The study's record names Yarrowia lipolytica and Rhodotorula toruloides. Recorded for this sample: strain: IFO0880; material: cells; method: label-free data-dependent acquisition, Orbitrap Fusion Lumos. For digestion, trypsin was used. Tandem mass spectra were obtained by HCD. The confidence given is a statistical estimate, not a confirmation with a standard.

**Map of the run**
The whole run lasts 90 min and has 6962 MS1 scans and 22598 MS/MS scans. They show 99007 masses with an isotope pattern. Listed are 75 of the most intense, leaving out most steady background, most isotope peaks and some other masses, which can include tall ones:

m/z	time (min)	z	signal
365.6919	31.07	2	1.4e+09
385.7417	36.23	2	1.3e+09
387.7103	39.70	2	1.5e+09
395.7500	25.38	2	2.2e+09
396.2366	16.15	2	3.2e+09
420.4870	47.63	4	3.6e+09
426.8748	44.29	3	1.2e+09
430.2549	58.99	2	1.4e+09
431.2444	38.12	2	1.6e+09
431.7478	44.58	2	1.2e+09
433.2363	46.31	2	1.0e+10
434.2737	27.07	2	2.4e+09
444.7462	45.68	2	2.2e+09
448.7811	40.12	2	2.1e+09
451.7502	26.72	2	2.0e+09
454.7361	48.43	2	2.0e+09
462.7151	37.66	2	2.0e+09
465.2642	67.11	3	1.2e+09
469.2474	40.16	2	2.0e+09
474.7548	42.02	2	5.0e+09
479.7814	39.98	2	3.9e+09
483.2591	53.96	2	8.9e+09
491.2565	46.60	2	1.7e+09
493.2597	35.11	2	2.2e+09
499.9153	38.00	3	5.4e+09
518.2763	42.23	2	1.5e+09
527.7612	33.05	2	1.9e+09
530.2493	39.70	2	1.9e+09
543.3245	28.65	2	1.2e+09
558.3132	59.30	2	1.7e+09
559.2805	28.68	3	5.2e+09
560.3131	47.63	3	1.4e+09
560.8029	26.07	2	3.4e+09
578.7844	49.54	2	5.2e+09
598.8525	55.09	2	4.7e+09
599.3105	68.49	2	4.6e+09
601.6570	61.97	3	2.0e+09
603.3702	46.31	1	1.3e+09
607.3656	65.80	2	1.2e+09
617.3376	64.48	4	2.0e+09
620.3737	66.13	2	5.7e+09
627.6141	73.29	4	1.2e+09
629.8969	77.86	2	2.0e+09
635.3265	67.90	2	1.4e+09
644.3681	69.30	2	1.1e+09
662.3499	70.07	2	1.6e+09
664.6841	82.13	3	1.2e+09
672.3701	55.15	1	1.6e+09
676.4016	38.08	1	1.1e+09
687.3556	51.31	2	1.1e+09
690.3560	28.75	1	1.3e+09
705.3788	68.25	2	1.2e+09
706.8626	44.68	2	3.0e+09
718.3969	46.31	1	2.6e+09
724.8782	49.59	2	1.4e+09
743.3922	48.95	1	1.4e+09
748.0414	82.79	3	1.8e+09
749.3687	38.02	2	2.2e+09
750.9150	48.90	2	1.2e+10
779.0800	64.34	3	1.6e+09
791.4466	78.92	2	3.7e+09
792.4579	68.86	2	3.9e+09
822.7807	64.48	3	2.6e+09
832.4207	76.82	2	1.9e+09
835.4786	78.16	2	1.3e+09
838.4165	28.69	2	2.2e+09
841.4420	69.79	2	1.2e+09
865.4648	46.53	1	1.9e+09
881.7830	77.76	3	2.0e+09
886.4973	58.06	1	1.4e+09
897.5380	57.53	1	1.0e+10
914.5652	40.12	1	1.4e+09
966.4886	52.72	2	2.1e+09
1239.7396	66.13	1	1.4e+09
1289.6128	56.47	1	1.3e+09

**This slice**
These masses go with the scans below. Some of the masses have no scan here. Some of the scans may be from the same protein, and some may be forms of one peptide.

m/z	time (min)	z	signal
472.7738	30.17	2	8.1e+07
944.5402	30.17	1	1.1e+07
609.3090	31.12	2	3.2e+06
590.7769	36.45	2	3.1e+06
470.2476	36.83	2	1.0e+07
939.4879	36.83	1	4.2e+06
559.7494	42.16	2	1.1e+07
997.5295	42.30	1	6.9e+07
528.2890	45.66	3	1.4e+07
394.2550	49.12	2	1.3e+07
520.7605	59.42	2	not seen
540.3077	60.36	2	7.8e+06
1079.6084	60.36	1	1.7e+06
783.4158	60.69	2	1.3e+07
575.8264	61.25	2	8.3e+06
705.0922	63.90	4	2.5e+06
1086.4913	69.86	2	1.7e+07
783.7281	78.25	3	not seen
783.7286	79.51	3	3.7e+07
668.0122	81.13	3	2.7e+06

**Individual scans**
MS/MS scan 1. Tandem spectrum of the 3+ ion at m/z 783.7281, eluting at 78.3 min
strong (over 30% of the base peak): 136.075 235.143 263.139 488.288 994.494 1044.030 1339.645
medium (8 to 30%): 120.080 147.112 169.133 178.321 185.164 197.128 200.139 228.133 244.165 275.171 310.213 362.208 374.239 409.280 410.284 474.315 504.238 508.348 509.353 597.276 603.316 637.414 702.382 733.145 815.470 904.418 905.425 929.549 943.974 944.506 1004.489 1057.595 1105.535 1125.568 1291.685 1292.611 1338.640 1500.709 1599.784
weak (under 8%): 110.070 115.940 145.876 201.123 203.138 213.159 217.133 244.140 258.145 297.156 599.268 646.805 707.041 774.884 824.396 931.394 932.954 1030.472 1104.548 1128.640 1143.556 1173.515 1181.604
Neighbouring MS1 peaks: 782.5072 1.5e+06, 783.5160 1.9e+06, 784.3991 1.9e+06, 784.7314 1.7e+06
Marked peaks: 147.112 -> y1 +K, 244.165 -> y2 +P, 488.288 -> y4 +PF, 603.316 -> y5 +D, 702.382 -> y6 +V, 815.470 -> y7 +L, 944.506 -> y8 +E, 1057.595 -> y9 +L, 1128.640 -> y10 +A, 1291.685 -> y11 +Y, 943.974 -> y16++, 994.494 -> y17++ +T, 1044.030 -> y18++ +V, 1125.568 -> y19++ +Y, 263.139 -> b2 +VY, 362.208 -> b3 +V, 1292.611 -> b11, 646.805 -> b11++, 824.396 -> b14++ +LEL, 235.143 -> a2, 185.164 -> int. LV-CO, 201.123 -> int. VT, 213.159 -> int. LV, 110.070 -> H immonium, 120.080 -> F immonium, 136.075 -> Y immonium
Match: VYVTSQN(+0.98)HQYALELVDPFPK, probability 0.50 or VYVTSQNHQ(+0.98)YALELVDPFPK, probability 0.25 or VYVTSQ(+0.98)NHQYALELVDPFPK, probability 0.20

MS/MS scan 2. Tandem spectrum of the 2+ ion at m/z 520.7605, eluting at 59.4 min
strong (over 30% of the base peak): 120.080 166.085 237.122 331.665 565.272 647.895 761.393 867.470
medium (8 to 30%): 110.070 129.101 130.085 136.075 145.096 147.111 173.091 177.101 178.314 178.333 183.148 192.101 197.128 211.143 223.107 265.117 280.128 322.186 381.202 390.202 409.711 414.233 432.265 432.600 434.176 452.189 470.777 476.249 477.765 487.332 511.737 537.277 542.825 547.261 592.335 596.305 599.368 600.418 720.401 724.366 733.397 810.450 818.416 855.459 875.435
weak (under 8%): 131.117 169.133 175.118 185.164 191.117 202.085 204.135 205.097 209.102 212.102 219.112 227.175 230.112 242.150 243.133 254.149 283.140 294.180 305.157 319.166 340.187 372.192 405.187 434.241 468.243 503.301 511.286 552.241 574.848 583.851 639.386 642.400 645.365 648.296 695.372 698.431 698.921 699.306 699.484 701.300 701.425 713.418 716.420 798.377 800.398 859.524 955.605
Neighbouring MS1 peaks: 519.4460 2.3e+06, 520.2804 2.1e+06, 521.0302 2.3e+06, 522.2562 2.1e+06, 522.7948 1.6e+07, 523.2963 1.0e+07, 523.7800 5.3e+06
Marked peaks: 166.085 -> y1 +F, 223.107 -> y2 +G, 280.128 -> y3 +G, 476.249 -> y5 +PV, 209.102 -> b2 +HA, 452.189 -> b5 +GAD, 565.272 -> b6 +L, 283.140 -> b6++, 331.665 -> b7++ +P, 761.393 -> b8 +V, 381.202 -> b8++, 818.416 -> b9 +G, 409.711 -> b9++, 875.435 -> b10 +G, 205.097 -> y2-H2O, 434.176 -> b5-H2O, 547.261 -> b6-H2O, 372.192 -> b8-H2O++, 800.398 -> b9-H2O, 537.277 -> a6, 733.397 -> a8, 254.149 -> int. PVG, 110.070 -> H immonium, 120.080 -> F immonium
Match: HAGADLPVGGF, probability 0.99

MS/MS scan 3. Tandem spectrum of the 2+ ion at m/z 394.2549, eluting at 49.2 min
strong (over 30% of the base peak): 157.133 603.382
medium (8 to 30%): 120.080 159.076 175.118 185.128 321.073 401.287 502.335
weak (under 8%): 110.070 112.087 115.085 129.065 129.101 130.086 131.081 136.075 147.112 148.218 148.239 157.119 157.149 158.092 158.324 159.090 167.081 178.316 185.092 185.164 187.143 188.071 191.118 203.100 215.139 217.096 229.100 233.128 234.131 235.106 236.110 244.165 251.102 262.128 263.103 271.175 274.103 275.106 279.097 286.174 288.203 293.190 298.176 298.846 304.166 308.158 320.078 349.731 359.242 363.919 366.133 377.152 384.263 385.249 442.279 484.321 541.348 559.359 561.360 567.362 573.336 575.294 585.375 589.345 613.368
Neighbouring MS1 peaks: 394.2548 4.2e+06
Marked peaks: 175.118 -> y1 +R, 288.203 -> y2 +L, 401.287 -> y3 +L, 502.335 -> y4 +T, 603.382 -> y5 +T, 185.128 -> b2 +AI, 286.174 -> b3 +T, 158.092 -> y1-NH3, 271.175 -> y2-NH3, 384.263 -> y3-NH3, 484.321 -> y4-H2O, 585.375 -> y5-H2O, 293.190 -> y5-H2O++, 349.731 -> y6-H2O++, 157.133 -> a2, 385.249 -> precursor-H2O++, 185.092 -> int. TT-H2O, 187.143 -> int. IT-CO, 203.100 -> int. TT, 215.139 -> int. IT, 112.087 -> R-NH3 immonium
Match: AITTLLR, probability 0.90

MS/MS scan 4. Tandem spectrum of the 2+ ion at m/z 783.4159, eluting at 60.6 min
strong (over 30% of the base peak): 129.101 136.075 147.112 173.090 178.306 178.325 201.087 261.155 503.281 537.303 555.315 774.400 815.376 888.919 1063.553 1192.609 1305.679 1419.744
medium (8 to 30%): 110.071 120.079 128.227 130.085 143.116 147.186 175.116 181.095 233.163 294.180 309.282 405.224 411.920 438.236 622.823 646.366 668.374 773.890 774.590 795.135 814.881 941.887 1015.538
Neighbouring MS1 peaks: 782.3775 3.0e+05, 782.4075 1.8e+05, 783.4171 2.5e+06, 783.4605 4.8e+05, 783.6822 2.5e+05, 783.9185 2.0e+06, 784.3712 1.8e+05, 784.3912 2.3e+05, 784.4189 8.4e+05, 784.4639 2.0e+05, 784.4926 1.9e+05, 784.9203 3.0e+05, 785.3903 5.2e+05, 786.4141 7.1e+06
Marked peaks: 147.112 -> y1 +K, 261.155 -> y2 +N, 503.281 -> y4 +EI, 774.400 -> y6 +RD, 1015.538 -> y8 +QL, 622.823 -> y10++ +TQ, 1063.553 -> b9, 1192.609 -> b10 +E, 1305.679 -> b11 +I, 1419.744 -> b12 +N, 129.101 -> y1-H2O, 130.085 -> y1-NH3, 181.095 -> a2, 294.180 -> a3
Match: (-17.03)-QPLTQQLRDEINK, probability 0.99

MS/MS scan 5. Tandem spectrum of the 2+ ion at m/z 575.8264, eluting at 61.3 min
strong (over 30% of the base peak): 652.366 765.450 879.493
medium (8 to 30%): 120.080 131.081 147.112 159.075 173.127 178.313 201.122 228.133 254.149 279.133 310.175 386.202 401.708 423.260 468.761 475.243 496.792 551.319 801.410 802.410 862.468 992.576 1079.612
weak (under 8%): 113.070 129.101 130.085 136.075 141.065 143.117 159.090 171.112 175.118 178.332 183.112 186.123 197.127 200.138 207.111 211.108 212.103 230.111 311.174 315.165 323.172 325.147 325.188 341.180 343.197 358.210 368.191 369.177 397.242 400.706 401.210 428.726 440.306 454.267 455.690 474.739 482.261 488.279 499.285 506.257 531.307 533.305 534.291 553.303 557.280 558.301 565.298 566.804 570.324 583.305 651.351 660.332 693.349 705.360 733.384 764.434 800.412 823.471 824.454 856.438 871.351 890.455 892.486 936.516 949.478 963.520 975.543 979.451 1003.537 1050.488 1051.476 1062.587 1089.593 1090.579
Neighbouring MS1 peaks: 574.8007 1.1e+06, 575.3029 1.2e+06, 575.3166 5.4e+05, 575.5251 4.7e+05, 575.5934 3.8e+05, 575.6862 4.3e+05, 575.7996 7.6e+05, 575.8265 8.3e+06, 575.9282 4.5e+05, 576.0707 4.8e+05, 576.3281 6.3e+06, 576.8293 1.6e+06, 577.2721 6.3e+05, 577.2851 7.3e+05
Marked peaks: 147.112 -> y1 +K, 310.175 -> y2 +Y, 423.260 -> y3 +L, 551.319 -> y4 +Q, 652.366 -> y5 +T, 765.450 -> y6 +L, 879.493 -> y7 +N, 992.576 -> y8 +L, 496.792 -> y8++, 1079.612 -> y9 +S, 159.075 -> b2 +AS, 386.202 -> b4 +LN, 499.285 -> b5 +L, 129.101 -> y1-H2O, 130.085 -> y1-NH3, 533.305 -> y4-H2O, 534.291 -> y4-NH3, 862.468 -> y7-NH3, 975.543 -> y8-NH3, 488.279 -> y8-NH3++, 1062.587 -> y9-NH3, 531.307 -> y9-H2O++, 141.065 -> b2-H2O, 254.149 -> b3-H2O, 368.191 -> b4-H2O, 369.177 -> b4-NH3, 482.261 -> b5-NH3, 583.305 -> b6-NH3, 823.471 -> b8-H2O, 824.454 -> b8-NH3, 131.081 -> a2, 358.210 -> a4, 173.127 -> int. SL-CO, 183.112 -> int. SL-H2O, 200.138 -> int. LN-CO, 201.122 -> int. SL, 212.103 -> int. TQ-H2O, 228.133 -> int. LN, 230.111 -> int. TQ, 315.165 -> int. SLN, 325.188 -> int. LTQ-H2O, 343.197 -> int. LTQ, 506.257 -> int. TQLY, 136.075 -> Y immonium
Match: ASLNLTQLYK, probability 0.99

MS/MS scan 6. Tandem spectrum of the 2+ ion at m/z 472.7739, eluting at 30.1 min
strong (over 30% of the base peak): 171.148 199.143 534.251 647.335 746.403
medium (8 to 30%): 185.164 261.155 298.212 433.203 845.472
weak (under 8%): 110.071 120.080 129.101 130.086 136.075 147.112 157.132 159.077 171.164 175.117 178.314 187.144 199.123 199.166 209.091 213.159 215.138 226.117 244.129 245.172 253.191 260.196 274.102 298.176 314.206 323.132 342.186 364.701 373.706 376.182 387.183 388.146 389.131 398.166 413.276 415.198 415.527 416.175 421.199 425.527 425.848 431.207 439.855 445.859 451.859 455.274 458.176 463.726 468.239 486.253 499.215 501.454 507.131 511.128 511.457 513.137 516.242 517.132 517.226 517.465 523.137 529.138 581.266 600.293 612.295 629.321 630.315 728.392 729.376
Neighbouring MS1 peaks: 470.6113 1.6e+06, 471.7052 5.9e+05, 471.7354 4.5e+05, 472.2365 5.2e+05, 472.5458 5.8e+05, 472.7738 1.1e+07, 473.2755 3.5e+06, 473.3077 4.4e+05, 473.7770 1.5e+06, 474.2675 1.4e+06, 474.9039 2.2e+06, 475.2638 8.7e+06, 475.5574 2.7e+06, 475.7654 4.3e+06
Marked peaks: 147.112 -> y1 +K, 261.155 -> y2 +N, 376.182 -> y3 +D, 433.203 -> y4 +G, 534.251 -> y5 +T, 647.335 -> y6 +I, 746.403 -> y7 +V, 373.706 -> y7++, 845.472 -> y8 +V, 199.143 -> b2 +VV, 298.212 -> b3 +V, 129.101 -> y1-H2O, 130.086 -> y1-NH3, 244.129 -> y2-NH3, 416.175 -> y4-NH3, 516.242 -> y5-H2O, 517.226 -> y5-NH3, 629.321 -> y6-H2O, 630.315 -> y6-NH3, 728.392 -> y7-H2O, 729.376 -> y7-NH3, 364.701 -> y7-H2O++, 171.148 -> a2, 159.077 -> int. TG, 185.164 -> int. VI-CO, 187.144 -> int. IT-CO, 213.159 -> int. VI, 215.138 -> int. IT, 274.102 -> int. TGD, 314.206 -> int. VIT, 388.146 -> int. TGDN, 413.276 -> int. VVIT
Match: VVVITGDNK, probability 0.99

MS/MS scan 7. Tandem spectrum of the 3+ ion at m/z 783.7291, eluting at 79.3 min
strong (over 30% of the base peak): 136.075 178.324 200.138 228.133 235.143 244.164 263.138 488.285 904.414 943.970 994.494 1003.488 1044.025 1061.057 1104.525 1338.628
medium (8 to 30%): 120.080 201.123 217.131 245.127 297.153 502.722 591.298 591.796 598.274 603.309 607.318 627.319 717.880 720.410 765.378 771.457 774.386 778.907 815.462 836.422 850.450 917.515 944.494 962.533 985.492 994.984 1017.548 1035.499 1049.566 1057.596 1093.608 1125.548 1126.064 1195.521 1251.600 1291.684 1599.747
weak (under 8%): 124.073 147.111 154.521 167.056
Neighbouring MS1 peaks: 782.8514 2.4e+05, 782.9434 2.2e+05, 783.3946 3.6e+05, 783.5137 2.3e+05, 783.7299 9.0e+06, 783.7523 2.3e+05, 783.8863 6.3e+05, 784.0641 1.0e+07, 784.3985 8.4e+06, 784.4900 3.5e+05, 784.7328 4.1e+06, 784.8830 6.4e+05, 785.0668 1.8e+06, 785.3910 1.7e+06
Marked peaks: 147.111 -> y1 +K, 244.164 -> y2 +P, 488.285 -> y4 +PF, 603.309 -> y5 +D, 815.462 -> y7 +LV, 944.494 -> y8 +E, 1057.596 -> y9 +L, 1291.684 -> y11 +YA, 778.907 -> y13++ +HQ, 836.422 -> y14++ +N(+0.98), 943.970 -> y16++ +SQ, 994.494 -> y17++ +T, 1044.025 -> y18++ +V, 1125.548 -> y19++ +Y, 263.138 -> b2 +VY, 985.492 -> y17-H2O++, 1035.499 -> y18-NH3++, 245.127 -> b2-H2O, 235.143 -> a2, 201.123 -> int. VT, 120.080 -> F immonium, 136.075 -> Y immonium
Match: VYVTSQN(+0.98)HQYALELVDPFPK, probability 0.90 or VYVTSQNHQ(+0.98)YALELVDPFPK, probability 0.05 or VYVTSQ(+0.98)NHQYALELVDPFPK, probability 0.05

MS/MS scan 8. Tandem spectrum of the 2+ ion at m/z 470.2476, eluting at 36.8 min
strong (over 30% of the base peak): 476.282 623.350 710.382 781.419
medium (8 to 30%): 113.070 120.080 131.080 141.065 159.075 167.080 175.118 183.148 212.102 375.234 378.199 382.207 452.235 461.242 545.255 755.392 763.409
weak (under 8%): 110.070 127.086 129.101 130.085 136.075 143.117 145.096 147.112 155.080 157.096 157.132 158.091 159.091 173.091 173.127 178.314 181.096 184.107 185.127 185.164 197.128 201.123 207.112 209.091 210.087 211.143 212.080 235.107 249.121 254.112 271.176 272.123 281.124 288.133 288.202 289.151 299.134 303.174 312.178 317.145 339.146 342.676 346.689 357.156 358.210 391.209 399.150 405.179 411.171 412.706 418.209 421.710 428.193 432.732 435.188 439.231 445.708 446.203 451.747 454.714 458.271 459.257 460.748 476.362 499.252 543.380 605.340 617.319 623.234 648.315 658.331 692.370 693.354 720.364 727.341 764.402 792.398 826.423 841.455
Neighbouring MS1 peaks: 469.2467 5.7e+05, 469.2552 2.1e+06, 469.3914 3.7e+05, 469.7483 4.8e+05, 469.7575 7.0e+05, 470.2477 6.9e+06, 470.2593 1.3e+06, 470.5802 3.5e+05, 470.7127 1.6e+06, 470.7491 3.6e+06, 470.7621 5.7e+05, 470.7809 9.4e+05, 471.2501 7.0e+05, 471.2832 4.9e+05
Marked peaks: 175.118 -> y1 +R, 288.202 -> y2 +I, 375.234 -> y3 +S, 476.282 -> y4 +T, 623.350 -> y5 +F, 312.178 -> y5++, 710.382 -> y6 +S, 781.419 -> y7 +A, 391.209 -> y7++, 159.075 -> b2 +GT, 317.145 -> b4 +AS, 158.091 -> y1-NH3, 271.176 -> y2-NH3, 358.210 -> y3-NH3, 458.271 -> y4-H2O, 459.257 -> y4-NH3, 605.340 -> y5-H2O, 303.174 -> y5-H2O++, 692.370 -> y6-H2O, 693.354 -> y6-NH3, 346.689 -> y6-H2O++, 763.409 -> y7-H2O, 382.207 -> y7-H2O++, 432.732 -> y8-H2O++, 141.065 -> b2-H2O, 212.102 -> b3-H2O, 299.134 -> b4-H2O, 446.203 -> b5-H2O, 131.080 -> a2, 289.151 -> a4, 461.242 -> precursor-H2O++, 145.096 -> int. TA-CO, 155.080 -> int. TA-H2O, 173.091 -> int. TA, 173.127 -> int. SI-CO, 201.123 -> int. SI, 207.112 -> int. SF-CO, 235.107 -> int. SF, 249.121 -> int. FT, 120.080 -> F immonium
Match: GTASFTSIR, probability 0.99

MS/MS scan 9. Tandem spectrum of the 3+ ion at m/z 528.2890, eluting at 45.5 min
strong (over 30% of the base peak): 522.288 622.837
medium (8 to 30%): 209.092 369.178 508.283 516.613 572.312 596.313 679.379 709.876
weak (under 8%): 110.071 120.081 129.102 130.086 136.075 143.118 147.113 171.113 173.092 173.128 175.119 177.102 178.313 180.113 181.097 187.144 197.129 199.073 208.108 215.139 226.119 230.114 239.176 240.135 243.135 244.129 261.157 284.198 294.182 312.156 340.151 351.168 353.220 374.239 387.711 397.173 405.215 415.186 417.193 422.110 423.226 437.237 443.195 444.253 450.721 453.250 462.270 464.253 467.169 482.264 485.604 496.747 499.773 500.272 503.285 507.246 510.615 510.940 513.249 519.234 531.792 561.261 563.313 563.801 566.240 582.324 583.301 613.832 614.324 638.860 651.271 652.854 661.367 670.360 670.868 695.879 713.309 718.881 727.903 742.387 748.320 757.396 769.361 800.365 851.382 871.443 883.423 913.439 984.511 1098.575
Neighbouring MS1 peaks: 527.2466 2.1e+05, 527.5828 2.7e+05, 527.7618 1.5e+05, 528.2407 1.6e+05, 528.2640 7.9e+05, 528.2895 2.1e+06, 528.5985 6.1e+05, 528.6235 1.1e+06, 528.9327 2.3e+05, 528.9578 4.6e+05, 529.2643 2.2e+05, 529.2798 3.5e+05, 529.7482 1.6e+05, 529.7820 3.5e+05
Relative to scan 4, this peptide measures about 17.03 Da heavier. Recurring here: scan 4's y1, y2, y4 and y10++.
Marked peaks: 147.113 -> y1 +K, 261.157 -> y2 +N, 374.239 -> y3 +I, 503.285 -> y4 +E, 387.711 -> y6++ +RD, 444.253 -> y7++ +L, 508.283 -> y8++ +Q, 572.312 -> y9++ +Q, 622.837 -> y10++ +T, 679.379 -> y11++ +L, 727.903 -> y12++ +P, 485.604 -> y12+++, 226.119 -> b2 +QP, 718.881 -> b12++, 129.102 -> y1-H2O, 130.086 -> y1-NH3, 244.129 -> y2-NH3, 499.773 -> y8-NH3++, 563.801 -> y9-NH3++, 613.832 -> y10-H2O++, 614.324 -> y10-NH3++, 670.868 -> y11-NH3++, 208.108 -> b2-H2O, 209.092 -> b2-NH3, 423.226 -> b4-NH3, 531.792 -> b9-H2O++, 596.313 -> b10-H2O++, 652.854 -> b11-H2O++, 709.876 -> b12-H2O++, 522.288 -> precursor-H2O+++, 187.144 -> int. LT-CO, 197.129 -> int. LT-H2O, 215.139 -> int. LT, 230.114 -> int. TQ, 243.135 -> int. EI
Match: QPLTQQLRDEINK, probability 0.99

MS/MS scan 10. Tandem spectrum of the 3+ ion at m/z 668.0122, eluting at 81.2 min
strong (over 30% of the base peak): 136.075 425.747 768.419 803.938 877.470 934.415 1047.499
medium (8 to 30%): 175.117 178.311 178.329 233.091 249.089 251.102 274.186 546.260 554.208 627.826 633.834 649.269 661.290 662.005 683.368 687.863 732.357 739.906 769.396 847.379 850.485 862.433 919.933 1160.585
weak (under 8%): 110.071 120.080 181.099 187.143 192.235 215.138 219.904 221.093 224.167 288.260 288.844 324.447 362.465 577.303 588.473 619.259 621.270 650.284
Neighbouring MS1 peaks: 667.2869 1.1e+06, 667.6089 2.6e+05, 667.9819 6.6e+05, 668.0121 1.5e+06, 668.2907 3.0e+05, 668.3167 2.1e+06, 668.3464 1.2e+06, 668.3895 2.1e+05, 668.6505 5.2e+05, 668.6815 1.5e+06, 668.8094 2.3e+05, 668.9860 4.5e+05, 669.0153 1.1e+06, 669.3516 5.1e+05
Marked peaks: 175.117 -> y1 +R, 274.186 -> y2 +V, 850.485 -> y7, 425.747 -> y7++, 633.834 -> y11++, 683.368 -> y12++ +V, 739.906 -> y13++ +L, 768.419 -> y14++ +G, 803.938 -> y15++ +A, 877.470 -> y16++ +F, 249.089 -> b2 +M(+15.99)T, 221.093 -> a2, 662.005 -> precursor-H2O+++, 577.303 -> int. PPRPE, 120.080 -> F immonium
Match: M(+15.99)TFAGLVGMLDPPRPEVR, probability 0.99
Further peaks fit a co-eluting peptide: YDGEYTIILSDWYHAR (3+, m/z 667.98): 732.357 -> y5, 847.379 -> y6, 934.415 -> y7, 1047.499 -> y8, 1160.585 -> y9

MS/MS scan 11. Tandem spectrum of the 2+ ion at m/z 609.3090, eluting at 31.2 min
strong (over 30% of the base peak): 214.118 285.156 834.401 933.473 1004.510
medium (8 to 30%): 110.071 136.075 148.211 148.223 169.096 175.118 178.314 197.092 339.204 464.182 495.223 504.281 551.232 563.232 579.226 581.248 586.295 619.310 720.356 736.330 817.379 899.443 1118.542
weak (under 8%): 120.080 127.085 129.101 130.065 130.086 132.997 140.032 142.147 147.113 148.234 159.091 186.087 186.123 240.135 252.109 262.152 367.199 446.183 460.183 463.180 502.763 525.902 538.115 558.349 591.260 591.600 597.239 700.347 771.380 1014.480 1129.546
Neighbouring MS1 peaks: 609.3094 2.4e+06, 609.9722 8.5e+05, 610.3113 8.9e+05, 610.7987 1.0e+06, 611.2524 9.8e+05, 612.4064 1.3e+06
Marked peaks: 175.118 -> y1 +R, 262.152 -> y2 +S, 504.281 -> y4 +IE, 619.310 -> y5 +D, 720.356 -> y6 +T, 834.401 -> y7 +N, 933.473 -> y8 +V, 1004.510 -> y9 +A, 502.763 -> y9++, 1118.542 -> y10 +N, 214.118 -> b2 +VN, 285.156 -> b3 +A, 817.379 -> y7-NH3, 197.092 -> b2-NH3, 367.199 -> b4-NH3, 186.123 -> a2, 186.087 -> int. NA
Match: VNAVNTDIESR, probability 0.99

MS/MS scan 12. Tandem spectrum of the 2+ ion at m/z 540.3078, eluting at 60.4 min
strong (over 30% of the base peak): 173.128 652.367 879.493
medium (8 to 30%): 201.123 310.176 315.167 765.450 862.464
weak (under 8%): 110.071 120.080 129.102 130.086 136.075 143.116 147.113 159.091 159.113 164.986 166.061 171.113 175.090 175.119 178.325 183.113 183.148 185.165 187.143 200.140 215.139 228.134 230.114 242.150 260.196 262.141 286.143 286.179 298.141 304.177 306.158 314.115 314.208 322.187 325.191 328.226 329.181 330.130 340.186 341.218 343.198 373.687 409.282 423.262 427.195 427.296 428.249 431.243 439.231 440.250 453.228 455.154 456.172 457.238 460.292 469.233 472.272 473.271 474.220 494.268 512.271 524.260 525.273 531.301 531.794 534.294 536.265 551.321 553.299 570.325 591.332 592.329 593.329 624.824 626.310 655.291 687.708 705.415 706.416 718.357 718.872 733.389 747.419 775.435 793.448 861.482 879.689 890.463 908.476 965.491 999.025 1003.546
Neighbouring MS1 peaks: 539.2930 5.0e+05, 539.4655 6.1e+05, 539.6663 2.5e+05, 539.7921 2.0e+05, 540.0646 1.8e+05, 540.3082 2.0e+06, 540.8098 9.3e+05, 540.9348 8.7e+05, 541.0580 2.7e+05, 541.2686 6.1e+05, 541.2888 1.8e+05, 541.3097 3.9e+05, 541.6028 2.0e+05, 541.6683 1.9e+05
Compared with scan 5, the neutral mass is about 71.04 Da lighter. Recurring here: that scan's y1, y2, y3, y4, y5, y6 and y7. Shifted by that mass: that scan's b4 to 315.167 (b3 here), b5 to 428.249 (b4 here).
Marked peaks: 147.113 -> y1 +K, 310.176 -> y2 +Y, 423.262 -> y3 +L, 551.321 -> y4 +Q, 652.367 -> y5 +T, 765.450 -> y6 +L, 879.493 -> y7 +N, 440.250 -> y7++, 201.123 -> b2 +SL, 315.167 -> b3 +N, 428.249 -> b4 +L, 129.102 -> y1-H2O, 130.086 -> y1-NH3, 534.294 -> y4-NH3, 861.482 -> y7-H2O, 862.464 -> y7-NH3, 431.243 -> y7-H2O++, 183.113 -> b2-H2O, 298.141 -> b3-NH3, 512.271 -> b5-NH3, 173.128 -> a2, 531.301 -> precursor-H2O++, 531.794 -> precursor-NH3++, 187.143 -> int. LT-CO, 200.140 -> int. LN-CO, 215.139 -> int. LT, 228.134 -> int. LN, 230.114 -> int. TQ, 242.150 -> int. QL, 329.181 -> int. NLT, 341.218 -> int. LNL, 343.198 -> int. LTQ, 457.238 -> int. NLTQ, 136.075 -> Y immonium
Match: SLNLTQLYK, probability 0.99

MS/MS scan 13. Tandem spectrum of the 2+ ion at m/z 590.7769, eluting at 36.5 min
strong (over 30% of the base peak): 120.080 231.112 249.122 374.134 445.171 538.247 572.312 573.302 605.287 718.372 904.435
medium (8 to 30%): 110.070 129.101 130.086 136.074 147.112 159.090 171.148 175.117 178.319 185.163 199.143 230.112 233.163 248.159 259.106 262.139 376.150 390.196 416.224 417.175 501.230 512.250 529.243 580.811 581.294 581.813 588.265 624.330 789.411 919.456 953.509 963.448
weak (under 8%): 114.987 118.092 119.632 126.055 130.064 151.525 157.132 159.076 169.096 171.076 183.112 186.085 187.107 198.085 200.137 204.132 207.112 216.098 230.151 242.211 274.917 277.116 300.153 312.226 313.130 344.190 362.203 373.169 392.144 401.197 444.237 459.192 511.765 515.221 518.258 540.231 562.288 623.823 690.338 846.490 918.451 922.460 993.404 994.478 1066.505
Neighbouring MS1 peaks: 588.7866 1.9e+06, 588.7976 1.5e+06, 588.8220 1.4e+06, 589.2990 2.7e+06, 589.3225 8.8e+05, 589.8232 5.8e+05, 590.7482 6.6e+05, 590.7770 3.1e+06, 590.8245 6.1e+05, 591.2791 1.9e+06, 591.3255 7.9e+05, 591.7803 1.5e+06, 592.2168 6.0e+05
Marked peaks: 147.112 -> y1 +K, 262.139 -> y2 +D, 390.196 -> y3 +Q, 518.258 -> y4 +Q, 605.287 -> y5 +S, 718.372 -> y6 +L, 789.411 -> y7 +A, 904.435 -> y8 +D, 277.116 -> b2 +EF, 392.144 -> b3 +D, 129.101 -> y1-H2O, 130.086 -> y1-NH3, 373.169 -> y3-NH3, 501.230 -> y4-NH3, 588.265 -> y5-NH3, 259.106 -> b2-H2O, 374.134 -> b3-H2O, 445.171 -> b4-H2O, 249.122 -> a2, 198.085 -> int. SQ-H2O, 216.098 -> int. SQ, 300.153 -> int. DAL, 120.080 -> F immonium
Match: EFDALSQQDK, probability 0.99

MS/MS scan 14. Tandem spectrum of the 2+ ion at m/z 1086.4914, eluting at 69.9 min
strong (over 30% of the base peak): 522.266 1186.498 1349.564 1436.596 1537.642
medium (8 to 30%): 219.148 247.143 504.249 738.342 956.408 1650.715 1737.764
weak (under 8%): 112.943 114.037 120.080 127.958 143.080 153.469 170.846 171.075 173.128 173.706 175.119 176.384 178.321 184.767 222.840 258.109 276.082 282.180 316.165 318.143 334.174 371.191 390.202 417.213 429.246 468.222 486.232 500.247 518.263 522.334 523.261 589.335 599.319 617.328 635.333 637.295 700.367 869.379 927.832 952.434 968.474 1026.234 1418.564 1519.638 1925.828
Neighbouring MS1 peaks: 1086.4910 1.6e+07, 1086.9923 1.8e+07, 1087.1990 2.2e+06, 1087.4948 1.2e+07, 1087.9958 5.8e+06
Marked peaks: 175.119 -> y1 +R, 637.295 -> y5, 738.342 -> y6 +T, 869.379 -> y7 +M, 956.408 -> y8 +S, 1186.498 -> y10 +TE, 1349.564 -> y11 +Y, 1436.596 -> y12 +S, 1537.642 -> y13 +T, 1737.764 -> y15 +SI, 1925.828 -> y17 +ST, 247.143 -> b2 +VF, 334.174 -> b3 +S, 635.333 -> b6 +TSI, 1650.715 -> b15, 1418.564 -> y12-H2O, 1519.638 -> y13-H2O, 316.165 -> b3-H2O, 417.213 -> b4-H2O, 504.249 -> b5-H2O, 617.328 -> b6-H2O, 968.474 -> b9-H2O, 219.148 -> a2, 120.080 -> F immonium
Match: VFSTSITSYTESMTDPSYR, probability 0.99

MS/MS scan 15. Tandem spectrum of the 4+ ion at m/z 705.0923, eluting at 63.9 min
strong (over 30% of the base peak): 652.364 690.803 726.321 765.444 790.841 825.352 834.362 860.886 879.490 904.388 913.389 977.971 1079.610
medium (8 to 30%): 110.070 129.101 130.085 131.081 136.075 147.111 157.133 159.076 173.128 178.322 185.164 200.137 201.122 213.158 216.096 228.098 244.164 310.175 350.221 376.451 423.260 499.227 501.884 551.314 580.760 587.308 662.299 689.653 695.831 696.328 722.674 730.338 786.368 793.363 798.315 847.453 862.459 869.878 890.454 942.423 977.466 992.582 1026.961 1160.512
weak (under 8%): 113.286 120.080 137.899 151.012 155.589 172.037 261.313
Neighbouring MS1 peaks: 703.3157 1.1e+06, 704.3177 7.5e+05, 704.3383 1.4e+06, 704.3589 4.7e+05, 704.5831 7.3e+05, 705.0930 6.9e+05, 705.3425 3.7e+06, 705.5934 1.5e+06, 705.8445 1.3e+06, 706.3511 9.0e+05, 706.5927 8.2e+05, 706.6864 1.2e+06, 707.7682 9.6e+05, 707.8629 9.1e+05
Against scan 5, the neutral mass is about 1666.70 Da heavier. The peaks in common include that scan's y2, y3, y4, y5, y6, y7, y8 and y9.
Marked peaks: 147.111 -> y1 +K, 310.175 -> y2 +Y, 155.589 -> y2++, 423.260 -> y3 +L, 551.314 -> y4 +Q, 652.364 -> y5 +T, 765.444 -> y6 +L, 879.490 -> y7 +N, 992.582 -> y8 +L, 1079.610 -> y9 +S, 213.158 -> b2 +VL, 350.221 -> b3 +H, 499.227 -> b8++, 1160.512 -> b9 +Y, 580.760 -> b9++, 662.299 -> b10++ +Y, 690.803 -> b11++ +G, 726.321 -> b12++ +A, 790.841 -> b13++ +E, 834.362 -> b14++ +S, 869.878 -> b15++ +A, 913.389 -> b16++ +S, 1026.961 -> b18++ +LN, 722.674 -> b19+++ +L, 129.101 -> y1-H2O, 130.085 -> y1-NH3, 862.459 -> y7-NH3, 825.352 -> b14-H2O++, 860.886 -> b15-H2O++, 904.388 -> b16-H2O++, 185.164 -> a2, 131.081 -> int. SA-CO, 159.076 -> int. SA, 173.128 -> int. SL-CO, 201.122 -> int. SL, 110.070 -> H immonium, 136.075 -> Y immonium
Match: VLHM(+15.99)DRNDYYGAESASLNLTQLYK, probability 0.99

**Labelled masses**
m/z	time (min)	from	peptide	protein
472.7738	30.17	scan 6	VVVITGDNK	Calcium-transporting ATPase (A0A2T0A6F2)
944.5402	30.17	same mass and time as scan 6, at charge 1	VVVITGDNK	Calcium-transporting ATPase (A0A2T0A6F2)
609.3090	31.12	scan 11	VNAVNTDIESR	Calcium-transporting ATPase (A0A2T0A6F2)
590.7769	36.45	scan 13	EFDALSQQDK	Calcium-transporting ATPase (A0A2T0A6F2)
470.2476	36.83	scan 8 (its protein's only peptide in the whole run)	GTASFTSIR	Cytochrome oxidase complex assembly protein 1-domain containing protein (A0A0K3CDI0) (rests on one peptide)
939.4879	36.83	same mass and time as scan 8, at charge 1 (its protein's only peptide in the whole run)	GTASFTSIR	Cytochrome oxidase complex assembly protein 1-domain containing protein (A0A0K3CDI0) (rests on one peptide)
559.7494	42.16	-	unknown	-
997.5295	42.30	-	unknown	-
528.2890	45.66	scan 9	QPLTQQLRDEINK	Calcium-transporting ATPase (A0A2T0A6F2)
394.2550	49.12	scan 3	AITTLLR	Carbamoyl phosphate synthase arginine-specific small chain (A0A0K3C8U1)
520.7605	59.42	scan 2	HAGADLPVGGF	Carbamoyl phosphate synthase arginine-specific small chain (A0A0K3C8U1)
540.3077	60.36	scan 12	SLNLTQLYK	Rab GDP dissociation inhibitor (A0A0K3CII9)
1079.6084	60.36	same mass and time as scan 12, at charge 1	SLNLTQLYK	Rab GDP dissociation inhibitor (A0A0K3CII9)
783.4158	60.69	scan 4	(-17.03)-QPLTQQLRDEINK	Calcium-transporting ATPase (A0A2T0A6F2)
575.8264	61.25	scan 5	ASLNLTQLYK	Rab GDP dissociation inhibitor (A0A0K3CII9)
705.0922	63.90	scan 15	VLHM(+15.99)DRNDYYGAESASLNLTQLYK	Rab GDP dissociation inhibitor (A0A0K3CII9)
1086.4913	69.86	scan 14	VFSTSITSYTESMTDPSYR	Carbamoyl phosphate synthase arginine-specific small chain (A0A0K3C8U1)
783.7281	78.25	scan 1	VYVTSQN(+0.98)HQYALELVDPFPK (site uncertain)	Carbamoyl phosphate synthase arginine-specific small chain (A0A0K3C8U1)
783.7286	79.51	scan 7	VYVTSQN(+0.98)HQYALELVDPFPK (site uncertain)	Carbamoyl phosphate synthase arginine-specific small chain (A0A0K3C8U1)
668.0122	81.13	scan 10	M(+15.99)TFAGLVGMLDPPRPEVR	Calcium-transporting ATPase (A0A2T0A6F2)

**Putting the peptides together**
- Scans 1, 2, 3, 7 and 14: 4 peptides of Carbamoyl phosphate synthase arginine-specific small chain (FGENESH: predicted gene_3.481, A0A0K3C8U1). These scans cover residues 65-83, 164-170, 339-358 and 417-427 of its 441 residues.
- Scans 4, 6, 9, 10, 11 and 13: 5 peptides of Calcium-transporting ATPase (AAT19DRAFT_15156, A0A2T0A6F2). These scans cover residues 466-476, 529-541, 584-601, 614-622 and 650-659 of its 994 residues.
- Scans 5, 12 and 15: 3 peptides of Rab GDP dissociation inhibitor (FGENESH: predicted gene_5.452, A0A0K3CII9). These scans cover residues 30-53 of its 452 residues.